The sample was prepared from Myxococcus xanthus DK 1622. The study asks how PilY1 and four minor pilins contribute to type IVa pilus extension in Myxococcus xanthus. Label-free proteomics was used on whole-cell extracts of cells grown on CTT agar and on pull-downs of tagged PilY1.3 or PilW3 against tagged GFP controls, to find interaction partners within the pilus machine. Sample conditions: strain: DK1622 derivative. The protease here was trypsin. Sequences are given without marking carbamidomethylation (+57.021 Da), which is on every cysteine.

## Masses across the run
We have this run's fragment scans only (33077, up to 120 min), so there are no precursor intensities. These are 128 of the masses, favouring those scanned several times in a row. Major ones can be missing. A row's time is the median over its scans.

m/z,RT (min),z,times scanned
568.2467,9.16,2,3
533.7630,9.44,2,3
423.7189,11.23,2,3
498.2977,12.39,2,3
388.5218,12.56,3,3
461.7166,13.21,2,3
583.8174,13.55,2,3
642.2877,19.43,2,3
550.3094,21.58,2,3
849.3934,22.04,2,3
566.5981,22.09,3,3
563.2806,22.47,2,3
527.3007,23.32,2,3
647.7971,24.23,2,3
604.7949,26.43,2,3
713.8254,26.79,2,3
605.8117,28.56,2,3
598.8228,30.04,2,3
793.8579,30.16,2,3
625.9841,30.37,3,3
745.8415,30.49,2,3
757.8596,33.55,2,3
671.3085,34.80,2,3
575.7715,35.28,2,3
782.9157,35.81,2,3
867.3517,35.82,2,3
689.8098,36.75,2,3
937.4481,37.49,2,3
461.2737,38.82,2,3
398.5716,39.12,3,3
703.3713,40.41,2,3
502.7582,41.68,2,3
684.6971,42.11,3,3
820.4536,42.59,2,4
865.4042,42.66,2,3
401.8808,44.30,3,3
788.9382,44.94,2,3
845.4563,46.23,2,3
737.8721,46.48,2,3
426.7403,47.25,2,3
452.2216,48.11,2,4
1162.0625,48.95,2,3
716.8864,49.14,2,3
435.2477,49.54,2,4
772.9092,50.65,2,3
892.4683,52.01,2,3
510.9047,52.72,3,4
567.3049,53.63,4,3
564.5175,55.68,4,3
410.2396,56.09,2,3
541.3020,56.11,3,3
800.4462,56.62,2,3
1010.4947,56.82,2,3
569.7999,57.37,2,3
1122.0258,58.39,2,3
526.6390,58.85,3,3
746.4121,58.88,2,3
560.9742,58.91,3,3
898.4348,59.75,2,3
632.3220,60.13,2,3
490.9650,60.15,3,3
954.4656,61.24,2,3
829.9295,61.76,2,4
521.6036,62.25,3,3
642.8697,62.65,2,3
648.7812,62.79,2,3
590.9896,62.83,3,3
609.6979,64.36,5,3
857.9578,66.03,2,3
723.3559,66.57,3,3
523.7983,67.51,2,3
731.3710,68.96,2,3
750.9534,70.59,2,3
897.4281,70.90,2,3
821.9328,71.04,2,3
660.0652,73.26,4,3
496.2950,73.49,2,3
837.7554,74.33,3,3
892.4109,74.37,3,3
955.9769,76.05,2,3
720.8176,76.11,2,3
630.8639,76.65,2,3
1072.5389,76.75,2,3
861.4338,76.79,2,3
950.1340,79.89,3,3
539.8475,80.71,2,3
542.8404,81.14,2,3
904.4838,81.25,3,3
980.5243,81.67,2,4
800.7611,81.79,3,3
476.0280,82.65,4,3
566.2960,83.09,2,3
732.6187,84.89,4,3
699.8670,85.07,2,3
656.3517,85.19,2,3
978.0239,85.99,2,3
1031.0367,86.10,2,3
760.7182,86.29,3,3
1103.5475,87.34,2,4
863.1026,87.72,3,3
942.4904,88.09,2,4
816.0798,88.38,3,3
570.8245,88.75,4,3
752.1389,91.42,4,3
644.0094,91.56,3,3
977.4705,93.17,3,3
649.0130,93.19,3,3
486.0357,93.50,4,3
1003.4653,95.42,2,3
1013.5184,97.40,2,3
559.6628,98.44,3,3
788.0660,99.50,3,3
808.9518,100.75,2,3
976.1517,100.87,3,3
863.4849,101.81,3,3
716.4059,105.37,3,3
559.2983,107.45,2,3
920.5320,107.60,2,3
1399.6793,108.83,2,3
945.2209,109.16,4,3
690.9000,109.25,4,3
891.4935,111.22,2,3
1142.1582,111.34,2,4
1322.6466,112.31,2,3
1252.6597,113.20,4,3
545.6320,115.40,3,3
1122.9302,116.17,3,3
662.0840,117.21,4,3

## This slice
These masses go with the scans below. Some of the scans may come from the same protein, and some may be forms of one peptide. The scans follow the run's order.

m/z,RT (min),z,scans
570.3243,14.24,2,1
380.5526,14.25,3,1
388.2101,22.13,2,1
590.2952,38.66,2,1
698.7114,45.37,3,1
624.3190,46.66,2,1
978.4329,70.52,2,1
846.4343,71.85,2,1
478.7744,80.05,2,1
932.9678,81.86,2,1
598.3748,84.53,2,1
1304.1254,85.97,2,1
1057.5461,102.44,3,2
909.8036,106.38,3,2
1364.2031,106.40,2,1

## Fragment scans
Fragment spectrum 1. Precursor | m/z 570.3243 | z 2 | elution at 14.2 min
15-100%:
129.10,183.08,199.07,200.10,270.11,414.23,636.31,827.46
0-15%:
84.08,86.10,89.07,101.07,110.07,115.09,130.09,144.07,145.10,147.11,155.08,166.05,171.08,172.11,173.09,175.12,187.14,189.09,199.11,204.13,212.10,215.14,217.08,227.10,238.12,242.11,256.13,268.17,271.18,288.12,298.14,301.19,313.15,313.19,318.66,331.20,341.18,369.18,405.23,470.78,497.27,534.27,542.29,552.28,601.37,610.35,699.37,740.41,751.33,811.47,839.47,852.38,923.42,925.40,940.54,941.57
Leading candidate: AQLPEAAKPSK, 99%
Peak labels: 147.11 = y1, 331.20 = y3, 601.37 = y6, 301.19 = y6++, 827.46 = y8, 414.23 = y8++, 940.54 = y9, 470.78 = y9++, 200.10 = b2, 313.19 = b3, 405.23 = b8++, 497.27 = b10++, 129.10 = y1-H2O, 130.09 = y1-NH3, 183.08 = b2-NH3, 172.11 = a2, 199.11 = internal-PE-CO, 227.10 = internal-PE, 271.18 = internal-AAK, 298.14 = internal-PEA, 369.18 = internal-PEAA, 84.08 = imm(K-NH3), 86.10 = imm(L/I), 101.07 = imm(Q)

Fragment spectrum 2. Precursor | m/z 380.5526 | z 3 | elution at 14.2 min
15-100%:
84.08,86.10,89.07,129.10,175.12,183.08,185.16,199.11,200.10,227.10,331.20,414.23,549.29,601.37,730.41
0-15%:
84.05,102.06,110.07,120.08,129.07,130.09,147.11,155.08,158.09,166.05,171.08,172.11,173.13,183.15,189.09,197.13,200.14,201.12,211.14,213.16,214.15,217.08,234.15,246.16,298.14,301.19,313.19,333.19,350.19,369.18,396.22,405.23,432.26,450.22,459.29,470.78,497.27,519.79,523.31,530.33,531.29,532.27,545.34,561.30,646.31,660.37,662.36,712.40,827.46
The same neutral mass as scan 1, in a different charge state and at about the same time. The peaks in common include that scan's b10++, y1, y3, y6, y6++, y8, y8++ and y9++.
Leading candidate: AQLPEAAKPSK, 99%
Peak labels: 147.11 = y1, 234.15 = y2, 331.20 = y3, 459.29 = y4, 530.33 = y5, 601.37 = y6, 301.19 = y6++, 730.41 = y7, 827.46 = y8, 414.23 = y8++, 470.78 = y9++, 200.10 = b2, 313.19 = b3, 405.23 = b8++, 497.27 = b10++, 129.10 = y1-H2O, 130.09 = y1-NH3, 712.40 = y7-H2O, 183.08 = b2-NH3, 396.22 = b8-H2O++, 172.11 = a2, 183.15 = internal-LP-CO, 199.11 = internal-PE-CO, 200.14 = internal-AK, 211.14 = internal-LP, 227.10 = internal-PE, 298.14 = internal-PEA, 369.18 = internal-PEAA, 84.05 = imm(E-H2O), 84.08 = imm(K-NH3), 86.10 = imm(L/I), 102.06 = imm(E)

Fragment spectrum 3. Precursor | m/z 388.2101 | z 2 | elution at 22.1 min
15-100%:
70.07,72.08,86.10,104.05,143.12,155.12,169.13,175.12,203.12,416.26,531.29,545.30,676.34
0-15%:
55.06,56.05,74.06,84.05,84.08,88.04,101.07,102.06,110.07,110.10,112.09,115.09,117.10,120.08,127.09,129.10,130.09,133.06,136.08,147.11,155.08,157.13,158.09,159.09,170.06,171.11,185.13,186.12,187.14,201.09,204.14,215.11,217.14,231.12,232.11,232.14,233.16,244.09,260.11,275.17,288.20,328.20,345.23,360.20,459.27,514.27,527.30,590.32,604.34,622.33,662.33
Leading candidate: VMEALGR, 99%
Peak labels: 175.12 = y1, 232.14 = y2, 345.23 = y3, 416.26 = y4, 545.30 = y5, 676.34 = y6, 231.12 = b2, 158.09 = y1-NH3, 215.11 = y2-NH3, 328.20 = y3-NH3, 527.30 = y5-H2O, 203.12 = a2, 143.12 = internal-LG-CO, 157.13 = internal-AL-CO, 171.11 = internal-LG, 185.13 = internal-AL, 201.09 = internal-EA, 72.08 = imm(V), 84.05 = imm(E-H2O), 86.10 = imm(L/I), 102.06 = imm(E), 104.05 = imm(M), 112.09 = imm(R-NH3)

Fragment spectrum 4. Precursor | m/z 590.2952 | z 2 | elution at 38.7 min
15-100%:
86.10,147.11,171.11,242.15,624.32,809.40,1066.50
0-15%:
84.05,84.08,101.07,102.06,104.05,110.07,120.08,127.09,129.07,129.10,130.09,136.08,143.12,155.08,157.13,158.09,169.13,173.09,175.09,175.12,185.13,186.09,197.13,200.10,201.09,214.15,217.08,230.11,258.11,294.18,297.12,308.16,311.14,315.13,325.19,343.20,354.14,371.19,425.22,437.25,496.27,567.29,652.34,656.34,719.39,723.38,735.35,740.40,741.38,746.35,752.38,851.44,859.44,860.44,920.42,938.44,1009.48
Leading candidate: LGAEGQGAAMFK, 99%
Peak labels: 147.11 = y1, 294.18 = y2, 425.22 = y3, 567.29 = y5, 624.32 = y6, 752.38 = y7, 809.40 = y8, 938.44 = y9, 1009.48 = y10, 1066.50 = y11, 171.11 = b2, 242.15 = b3, 371.19 = b4, 129.10 = y1-H2O, 130.09 = y1-NH3, 735.35 = y7-NH3, 920.42 = y9-H2O, 143.12 = a2, 214.15 = a3, 343.20 = a4, 129.07 = internal-GA, 158.09 = internal-GQ-CO, 173.09 = internal-AE-CO, 186.09 = internal-GQ, 200.10 = internal-GAA, 201.09 = internal-AE, 258.11 = internal-GAE, 297.12 = internal-EGQ-H2O, 315.13 = internal-EGQ, 84.05 = imm(E-H2O), 84.08 = imm(K-NH3), 86.10 = imm(L/I), 101.07 = imm(Q), 102.06 = imm(E), 104.05 = imm(M), 120.08 = imm(F)

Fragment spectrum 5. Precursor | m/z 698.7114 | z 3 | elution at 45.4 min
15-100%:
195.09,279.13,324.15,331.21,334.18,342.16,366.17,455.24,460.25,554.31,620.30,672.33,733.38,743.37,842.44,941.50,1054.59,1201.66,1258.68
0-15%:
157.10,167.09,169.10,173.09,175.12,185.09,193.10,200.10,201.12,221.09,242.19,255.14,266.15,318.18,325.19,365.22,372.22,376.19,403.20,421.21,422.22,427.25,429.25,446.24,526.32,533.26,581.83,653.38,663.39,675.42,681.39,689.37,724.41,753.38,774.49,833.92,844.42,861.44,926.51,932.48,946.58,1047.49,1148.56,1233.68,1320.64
Leading candidate: IKPAPPAVTATDAQLSSDGVR, 99%
Peak labels: 175.12 = y1, 331.21 = y3, 446.24 = y4, 533.26 = y5, 620.30 = y6, 733.38 = y7, 861.44 = y8, 932.48 = y9, 1148.56 = y11, 1320.64 = y13, 242.19 = b2, 675.42 = b7, 774.49 = b8, 946.58 = b10, 581.83 = b12++, 1233.68 = b13, 844.42 = y8-NH3, 422.22 = y8-H2O++, 833.92 = y17-H2O++, 266.15 = internal-PAP, 365.22 = internal-PPAV
Apparently also in the isolation window: HGFIVVAPDTSPR/2 at m/z 698.38, with 195.09 = b2, 342.16 = b3, 455.24 = b4, 460.25 = y4, 554.31 = b5, 653.38 = b6, 672.33 = y6, 724.41 = b7, 743.37 = y7, 842.44 = y8, 941.50 = y9, 1054.59 = y10, 1201.66 = y11, 1258.68 = y12

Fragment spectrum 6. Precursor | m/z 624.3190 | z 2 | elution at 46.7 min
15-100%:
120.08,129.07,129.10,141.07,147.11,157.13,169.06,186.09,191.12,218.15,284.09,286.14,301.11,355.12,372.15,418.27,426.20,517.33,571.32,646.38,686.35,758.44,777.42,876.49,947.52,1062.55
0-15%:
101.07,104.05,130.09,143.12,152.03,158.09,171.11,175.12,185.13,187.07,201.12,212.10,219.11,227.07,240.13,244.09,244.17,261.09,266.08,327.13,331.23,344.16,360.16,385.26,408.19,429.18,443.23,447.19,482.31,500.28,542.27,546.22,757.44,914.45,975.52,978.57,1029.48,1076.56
Leading candidate: GQDAVMEVSLAK, 99%
Peak labels: 147.11 = y1, 218.15 = y2, 331.23 = y3, 418.27 = y4, 517.33 = y5, 646.38 = y6, 777.42 = y7, 876.49 = y8, 947.52 = y9, 1062.55 = y10, 186.09 = b2, 301.11 = b3, 372.15 = b4, 129.10 = y1-H2O, 130.09 = y1-NH3, 201.12 = y2-NH3, 169.06 = b2-NH3, 284.09 = b3-NH3, 355.12 = b4-NH3, 158.09 = a2, 344.16 = a4, 143.12 = internal-AV-CO, 157.13 = internal-LA-CO, 171.11 = internal-AV, 185.13 = internal-LA, 187.07 = internal-DA, 244.09 = internal-QD, 261.09 = internal-ME, 286.14 = internal-DAV, 360.16 = internal-VME, 447.19 = internal-MEVS, 101.07 = imm(Q), 104.05 = imm(M)

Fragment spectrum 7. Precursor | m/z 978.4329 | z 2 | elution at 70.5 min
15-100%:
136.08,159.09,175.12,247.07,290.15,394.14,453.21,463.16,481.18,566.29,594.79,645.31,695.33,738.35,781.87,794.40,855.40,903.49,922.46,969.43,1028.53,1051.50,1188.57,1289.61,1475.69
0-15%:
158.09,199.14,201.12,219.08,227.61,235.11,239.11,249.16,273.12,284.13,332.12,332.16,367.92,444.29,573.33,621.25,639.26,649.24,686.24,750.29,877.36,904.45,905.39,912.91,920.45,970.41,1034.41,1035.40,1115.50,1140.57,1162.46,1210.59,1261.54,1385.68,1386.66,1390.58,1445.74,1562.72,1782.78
Leading candidate: MDFSWTHEQVELYDR, 99%
Peak labels: 175.12 = y1, 290.15 = y2, 453.21 = y3, 566.29 = y4, 695.33 = y5, 794.40 = y6, 922.46 = y7, 1051.50 = y8, 1188.57 = y9, 594.79 = y9++, 1289.61 = y10, 645.31 = y10++, 1475.69 = y11, 738.35 = y11++, 1562.72 = y12, 781.87 = y12++, 855.40 = y13++, 912.91 = y14++, 247.07 = b2, 394.14 = b3, 481.18 = b4, 1034.41 = b8, 1162.46 = b9, 1261.54 = b10, 1390.58 = b11, 158.09 = y1-NH3, 273.12 = y2-NH3, 904.45 = y7-H2O, 463.16 = b4-H2O, 649.24 = b5-H2O, 750.29 = b6-H2O, 219.08 = a2, 969.43 = precursor-H2O++, 235.11 = internal-FS, 239.11 = internal-TH, 136.08 = imm(Y), 159.09 = imm(W)

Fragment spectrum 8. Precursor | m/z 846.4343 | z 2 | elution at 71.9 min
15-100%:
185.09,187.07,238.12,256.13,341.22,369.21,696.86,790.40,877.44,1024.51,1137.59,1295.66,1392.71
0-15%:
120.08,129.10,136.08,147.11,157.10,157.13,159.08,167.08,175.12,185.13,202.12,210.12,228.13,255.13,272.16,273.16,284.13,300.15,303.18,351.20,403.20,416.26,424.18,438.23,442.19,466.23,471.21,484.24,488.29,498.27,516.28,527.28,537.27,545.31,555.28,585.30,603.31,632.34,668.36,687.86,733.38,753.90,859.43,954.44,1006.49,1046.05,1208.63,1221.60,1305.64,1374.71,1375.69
Leading candidate: DAIPSAIFSGTSEIQR, 99%
Peak labels: 175.12 = y1, 303.18 = y2, 416.26 = y3, 545.31 = y4, 632.34 = y5, 733.38 = y6, 790.40 = y7, 877.44 = y8, 1024.51 = y9, 1137.59 = y10, 1208.63 = y11, 1295.66 = y12, 1392.71 = y13, 696.86 = y13++, 187.07 = b2, 300.15 = b3, 484.24 = b5, 555.28 = b6, 668.36 = b7, 859.43 = y8-H2O, 1006.49 = y9-H2O, 1374.71 = y13-H2O, 1375.69 = y13-NH3, 687.86 = y13-H2O++, 466.23 = b5-H2O, 537.27 = b6-H2O, 159.08 = a2, 272.16 = a3, 527.28 = a6, 157.10 = internal-PS-CO, 157.13 = internal-AI-CO, 167.08 = internal-PS-H2O, 185.09 = internal-PS, 185.13 = internal-AI, 238.12 = internal-PSA-H2O, 256.13 = internal-PSA, 369.21 = internal-AIPS, 516.28 = internal-PSAIF, 603.31 = internal-PSAIFS, 120.08 = imm(F)

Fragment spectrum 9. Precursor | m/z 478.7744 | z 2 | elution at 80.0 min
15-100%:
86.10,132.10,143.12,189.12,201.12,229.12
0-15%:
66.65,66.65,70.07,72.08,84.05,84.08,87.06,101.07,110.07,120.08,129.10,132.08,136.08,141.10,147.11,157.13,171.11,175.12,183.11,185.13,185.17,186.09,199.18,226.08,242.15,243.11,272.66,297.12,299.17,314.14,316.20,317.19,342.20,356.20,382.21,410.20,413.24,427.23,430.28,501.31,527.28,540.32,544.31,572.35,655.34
Leading candidate: DIIANQLGL, 99%
Peak labels: 132.10 = y1, 189.12 = y2, 544.31 = y5, 229.12 = b2, 342.20 = b3, 413.24 = b4, 527.28 = b5, 655.34 = b6, 171.11 = y2-H2O, 201.12 = a2, 157.13 = internal-IA-CO, 185.13 = internal-IA, 186.09 = internal-AN, 242.15 = internal-QL, 243.11 = internal-NQ, 299.17 = internal-IAN, 314.14 = internal-ANQ, 356.20 = internal-NQL, 427.23 = internal-IANQ, 84.05 = imm(Q-NH3), 86.10 = imm(L/I), 87.06 = imm(N), 101.07 = imm(Q)

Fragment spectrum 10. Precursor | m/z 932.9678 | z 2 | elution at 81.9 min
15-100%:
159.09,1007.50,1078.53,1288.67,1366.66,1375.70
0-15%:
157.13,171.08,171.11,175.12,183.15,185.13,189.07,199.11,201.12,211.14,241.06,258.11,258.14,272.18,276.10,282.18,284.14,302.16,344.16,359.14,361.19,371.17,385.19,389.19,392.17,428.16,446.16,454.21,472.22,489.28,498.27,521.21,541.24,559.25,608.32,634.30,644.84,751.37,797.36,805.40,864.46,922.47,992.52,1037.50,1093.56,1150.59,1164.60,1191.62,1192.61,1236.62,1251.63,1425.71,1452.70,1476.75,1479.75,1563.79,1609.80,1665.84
Leading candidate: MGLSTSPIAPIYLEGCR, 99%
Peak labels: 175.12 = y1, 392.17 = y3, 521.21 = y4, 634.30 = y5, 797.36 = y6, 1007.50 = y8, 1078.53 = y9, 1191.62 = y10, 1288.67 = y11, 644.84 = y11++, 1375.70 = y12, 1476.75 = y13, 1563.79 = y14, 189.07 = b2, 302.16 = b3, 389.19 = b4, 371.17 = b4-H2O, 472.22 = b5-H2O, 559.25 = b6-H2O, 361.19 = a4, 157.13 = internal-IA-CO, 171.11 = internal-GL, 183.15 = internal-PI-CO, 185.13 = internal-IA, 201.12 = internal-LS, 211.14 = internal-PI, 258.14 = internal-GLS, 282.18 = internal-PIA

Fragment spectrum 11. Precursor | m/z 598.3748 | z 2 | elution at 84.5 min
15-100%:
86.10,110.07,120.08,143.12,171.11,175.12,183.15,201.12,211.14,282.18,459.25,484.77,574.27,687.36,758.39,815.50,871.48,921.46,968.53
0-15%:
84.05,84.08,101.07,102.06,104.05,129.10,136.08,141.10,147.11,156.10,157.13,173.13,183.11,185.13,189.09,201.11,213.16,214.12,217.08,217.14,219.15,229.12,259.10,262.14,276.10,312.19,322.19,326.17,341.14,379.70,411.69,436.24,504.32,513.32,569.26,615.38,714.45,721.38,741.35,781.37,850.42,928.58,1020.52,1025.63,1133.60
Leading candidate: GIPLTVEVLVR, 99%
Peak labels: 175.12 = y1, 615.38 = y5, 714.45 = y6, 815.50 = y7, 928.58 = y8, 1025.63 = y9, 513.32 = y9++, 171.11 = b2, 504.32 = y9-H2O++, 143.12 = a2, 312.19 = internal-PLT, 84.05 = imm(E-H2O), 86.10 = imm(L/I), 102.06 = imm(E)
Apparently also in the isolation window: VAVNSGMLVAEYFHVR/3 at m/z 597.98, with 721.38 = y5, 850.42 = y6, 921.46 = y7, 1020.52 = y8, 1133.60 = y9

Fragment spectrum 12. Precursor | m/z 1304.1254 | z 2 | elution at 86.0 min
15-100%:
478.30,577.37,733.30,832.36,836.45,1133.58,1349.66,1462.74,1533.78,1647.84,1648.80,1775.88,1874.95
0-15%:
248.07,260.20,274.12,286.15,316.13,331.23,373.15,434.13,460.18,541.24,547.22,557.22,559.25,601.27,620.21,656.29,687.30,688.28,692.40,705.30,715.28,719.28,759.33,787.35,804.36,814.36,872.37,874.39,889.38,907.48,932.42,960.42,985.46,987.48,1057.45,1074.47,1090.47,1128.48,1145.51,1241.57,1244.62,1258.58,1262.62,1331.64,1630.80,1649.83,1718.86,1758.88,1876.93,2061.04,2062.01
Leading candidate: LCSGEWVGANAISEPEAGSDVFALK, 99%
Peak labels: 260.20 = y2, 331.23 = y3, 478.30 = y4, 577.37 = y5, 692.40 = y6, 836.45 = y8, 907.48 = y9, 1133.58 = y11, 1262.62 = y12, 1349.66 = y13, 1462.74 = y14, 1533.78 = y15, 1647.84 = y16, 1718.86 = y17, 1775.88 = y18, 1874.95 = y19, 2061.04 = y20, 274.12 = b2, 547.22 = b5, 733.30 = b6, 832.36 = b7, 889.38 = b8, 960.42 = b9, 1074.47 = b10, 1145.51 = b11, 1258.58 = b12, 1244.62 = y12-H2O, 1331.64 = y13-H2O, 1630.80 = y16-NH3, 715.28 = b6-H2O, 814.36 = b7-H2O, 1057.45 = b10-NH3, 1128.48 = b11-NH3, 1241.57 = b12-NH3, 705.30 = a6, 248.07 = internal-CS, 286.15 = internal-WV, 316.13 = internal-EW, 373.15 = internal-GEW, 434.13 = internal-CSGE, 460.18 = internal-SGEW, 557.22 = internal-PEAGSD

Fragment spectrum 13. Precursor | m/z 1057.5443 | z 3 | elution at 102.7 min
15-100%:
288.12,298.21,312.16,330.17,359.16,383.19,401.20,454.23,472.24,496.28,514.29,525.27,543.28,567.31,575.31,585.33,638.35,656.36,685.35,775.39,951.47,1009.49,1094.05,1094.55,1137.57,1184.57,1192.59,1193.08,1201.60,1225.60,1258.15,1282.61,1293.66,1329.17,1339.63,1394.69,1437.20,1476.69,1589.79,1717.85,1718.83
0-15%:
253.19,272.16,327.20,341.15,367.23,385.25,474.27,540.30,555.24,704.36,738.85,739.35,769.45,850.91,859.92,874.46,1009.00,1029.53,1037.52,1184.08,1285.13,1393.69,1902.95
Leading candidate: LAISEAAIQSGLDAIQIHGGMGYVAETGIER, 99%
Peak labels: 474.27 = y4, 575.31 = y5, 704.36 = y6, 775.39 = y7, 874.46 = y8, 1037.52 = y9, 1094.55 = y10, 1225.60 = y11, 1282.61 = y12, 1339.63 = y13, 1476.69 = y14, 738.85 = y14++, 1589.79 = y15, 1717.85 = y16, 951.47 = y18++, 1009.00 = y19++, 1094.05 = y21++, 1137.57 = y22++, 1201.60 = y23++, 1258.15 = y24++, 1293.66 = y25++, 1329.17 = y26++, 1393.69 = y27++, 1437.20 = y28++, 298.21 = b3, 385.25 = b4, 514.29 = b5, 585.33 = b6, 656.36 = b7, 769.45 = b8, 850.91 = y16-NH3++, 1192.59 = y23-H2O++, 1193.08 = y23-NH3++, 1285.13 = y25-NH3++, 367.23 = b4-H2O, 496.28 = b5-H2O, 567.31 = b6-H2O, 638.35 = b7-H2O, 272.16 = internal-AIS, 288.12 = internal-SEA, 312.16 = internal-ISE-H2O, 330.17 = internal-ISE, 359.16 = internal-SEAA, 401.20 = internal-AISE, 739.35 = y14++ isotope, 1009.49 = y19++ isotope

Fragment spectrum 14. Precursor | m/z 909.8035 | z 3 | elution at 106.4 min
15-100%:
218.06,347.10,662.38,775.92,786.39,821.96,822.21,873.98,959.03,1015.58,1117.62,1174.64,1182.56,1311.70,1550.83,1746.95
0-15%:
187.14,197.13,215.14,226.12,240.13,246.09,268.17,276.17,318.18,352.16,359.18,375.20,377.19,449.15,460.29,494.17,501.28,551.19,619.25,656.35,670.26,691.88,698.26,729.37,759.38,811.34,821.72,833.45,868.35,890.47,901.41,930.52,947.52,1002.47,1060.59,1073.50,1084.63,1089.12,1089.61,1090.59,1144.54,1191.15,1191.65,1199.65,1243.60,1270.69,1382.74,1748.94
Leading candidate: CGEFGFLGLPVPAAHGGLGLDTLTTAR, 98%
Peak labels: 662.38 = y6, 947.52 = y9, 1117.62 = y11, 1174.64 = y12, 1311.70 = y13, 656.35 = y13++, 1382.74 = y14, 691.88 = y14++, 1550.83 = y16, 775.92 = y16++, 1746.95 = y18, 873.98 = y18++, 930.52 = y19++, 959.03 = y20++, 1015.58 = y21++, 1191.15 = y24++, 218.06 = b2, 347.10 = b3, 494.17 = b4, 551.19 = b5, 698.26 = b6, 811.34 = b7, 670.26 = a6, 187.14 = internal-TL-CO, 197.13 = internal-PV, 215.14 = internal-TL, 240.13 = internal-PAA, 268.17 = internal-GLP, 318.18 = internal-GFL, 375.20 = internal-GFLG, 377.19 = internal-PAAH, 1191.65 = y24++ isotope

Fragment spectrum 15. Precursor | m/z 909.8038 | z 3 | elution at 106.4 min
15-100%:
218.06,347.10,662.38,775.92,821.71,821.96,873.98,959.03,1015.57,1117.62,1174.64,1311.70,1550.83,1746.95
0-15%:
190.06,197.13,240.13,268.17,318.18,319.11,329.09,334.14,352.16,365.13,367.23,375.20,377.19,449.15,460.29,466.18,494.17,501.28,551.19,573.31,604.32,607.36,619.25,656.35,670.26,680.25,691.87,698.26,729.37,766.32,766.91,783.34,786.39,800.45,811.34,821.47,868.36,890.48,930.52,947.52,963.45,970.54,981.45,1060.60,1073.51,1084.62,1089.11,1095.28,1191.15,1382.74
The same precursor as scan 14 and at about the same time. Shared peaks include that scan's y16, y16++, y18, y18++, y19++, y20++, y21++ and y24++.
Leading candidate: CGEFGFLGLPVPAAHGGLGLDTLTTAR, 99%
Peak labels: 662.38 = y6, 947.52 = y9, 1060.60 = y10, 1117.62 = y11, 1174.64 = y12, 1311.70 = y13, 656.35 = y13++, 1382.74 = y14, 691.87 = y14++, 1550.83 = y16, 775.92 = y16++, 1746.95 = y18, 873.98 = y18++, 930.52 = y19++, 959.03 = y20++, 1015.57 = y21++, 1089.11 = y22++, 1191.15 = y24++, 218.06 = b2, 347.10 = b3, 494.17 = b4, 551.19 = b5, 698.26 = b6, 811.34 = b7, 868.36 = b8, 981.45 = b9, 766.91 = y16-H2O++, 329.09 = b3-H2O, 680.25 = b6-H2O, 963.45 = b9-H2O, 190.06 = a2, 319.11 = a3, 466.18 = a4, 670.26 = a6, 783.34 = a7, 197.13 = internal-PV, 240.13 = internal-PAA, 268.17 = internal-GLP, 318.18 = internal-GFL, 334.14 = internal-GEF, 367.23 = internal-GLPV, 375.20 = internal-GFLG, 377.19 = internal-PAAH, 573.31 = internal-PVPAAH

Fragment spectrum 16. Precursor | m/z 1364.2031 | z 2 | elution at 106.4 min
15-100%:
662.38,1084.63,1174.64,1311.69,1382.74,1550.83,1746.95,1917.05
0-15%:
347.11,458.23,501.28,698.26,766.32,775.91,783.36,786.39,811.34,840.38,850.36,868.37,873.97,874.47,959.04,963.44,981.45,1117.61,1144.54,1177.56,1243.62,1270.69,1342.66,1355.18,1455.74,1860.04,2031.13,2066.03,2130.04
Same neutral mass as scan 15, at another charge and at about the same time. Recurring here: scan 15's y12, y13, y14, y16, y16++, y18, y18++ and y20++.
Leading candidate: CGEFGFLGLPVPAAHGGLGLDTLTTAR, 90%
Peak labels: 662.38 = y6, 1117.61 = y11, 1174.64 = y12, 1311.69 = y13, 1382.74 = y14, 1550.83 = y16, 775.91 = y16++, 1746.95 = y18, 873.97 = y18++, 1860.04 = y19, 1917.05 = y20, 959.04 = y20++, 347.11 = b3, 698.26 = b6, 811.34 = b7, 868.37 = b8, 981.45 = b9, 1177.56 = b11, 2066.03 = b21, 850.36 = b8-H2O, 963.44 = b9-H2O, 1355.18 = precursor-H2O++

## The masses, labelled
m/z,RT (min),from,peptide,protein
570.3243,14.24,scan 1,AQLPEAAKPSK,Acyl-CoA dehydrogenase (Q1D4E4)
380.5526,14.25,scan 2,AQLPEAAKPSK,Acyl-CoA dehydrogenase (Q1D4E4)
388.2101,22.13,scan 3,VMEALGR,Acyl-CoA dehydrogenase (Q1D4E4)
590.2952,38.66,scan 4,LGAEGQGAAMFK,Acyl-CoA dehydrogenase (Q1D4E4)
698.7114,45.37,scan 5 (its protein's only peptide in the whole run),IKPAPPAVTATDAQLSSDGVR,Gamma-butyrobetaine hydroxylase-like N-terminal domain-containing protein (Q1DAN4) (rests on one peptide)
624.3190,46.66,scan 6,GQDAVMEVSLAK,Acyl-CoA dehydrogenase (Q1D4E4)
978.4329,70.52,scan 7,MDFSWTHEQVELYDR,Acyl-CoA dehydrogenase (Q1D4E4)
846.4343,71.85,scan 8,DAIPSAIFSGTSEIQR,Acyl-CoA dehydrogenase (Q1D4E4)
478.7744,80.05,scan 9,DIIANQLGL,Acyl-CoA dehydrogenase (Q1D4E4)
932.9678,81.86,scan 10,MGLSTSPIAPIYLEGCR,Acyl-CoA dehydrogenase (Q1D4E4)
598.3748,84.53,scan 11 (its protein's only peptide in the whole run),GIPLTVEVLVR,TIGR02270 family protein (Q1DG97) (rests on one peptide)
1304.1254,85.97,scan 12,LCSGEWVGANAISEPEAGSDVFALK,Acyl-CoA dehydrogenase (Q1D4E4)
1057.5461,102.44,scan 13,LAISEAAIQSGLDAIQIHGGMGYVAETGIER,Acyl-CoA dehydrogenase (Q1D4E4)
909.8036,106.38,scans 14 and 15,CGEFGFLGLPVPAAHGGLGLDTLTTAR,Acyl-CoA dehydrogenase (Q1D4E4)
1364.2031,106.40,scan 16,CGEFGFLGLPVPAAHGGLGLDTLTTAR,Acyl-CoA dehydrogenase (Q1D4E4)

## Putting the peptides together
- Scans 1, 2, 3, 4, 6, 7, 8, 9, 10, 12, 13, 14, 15 and 16: 11 peptides of Acyl-CoA dehydrogenase (MXAN_4304, Q1D4E4). These scans cover residues 1-15, 22-32, 43-76, 114-138, 202-218, 225-236, 309-351 and 355-379 of its 379 residues.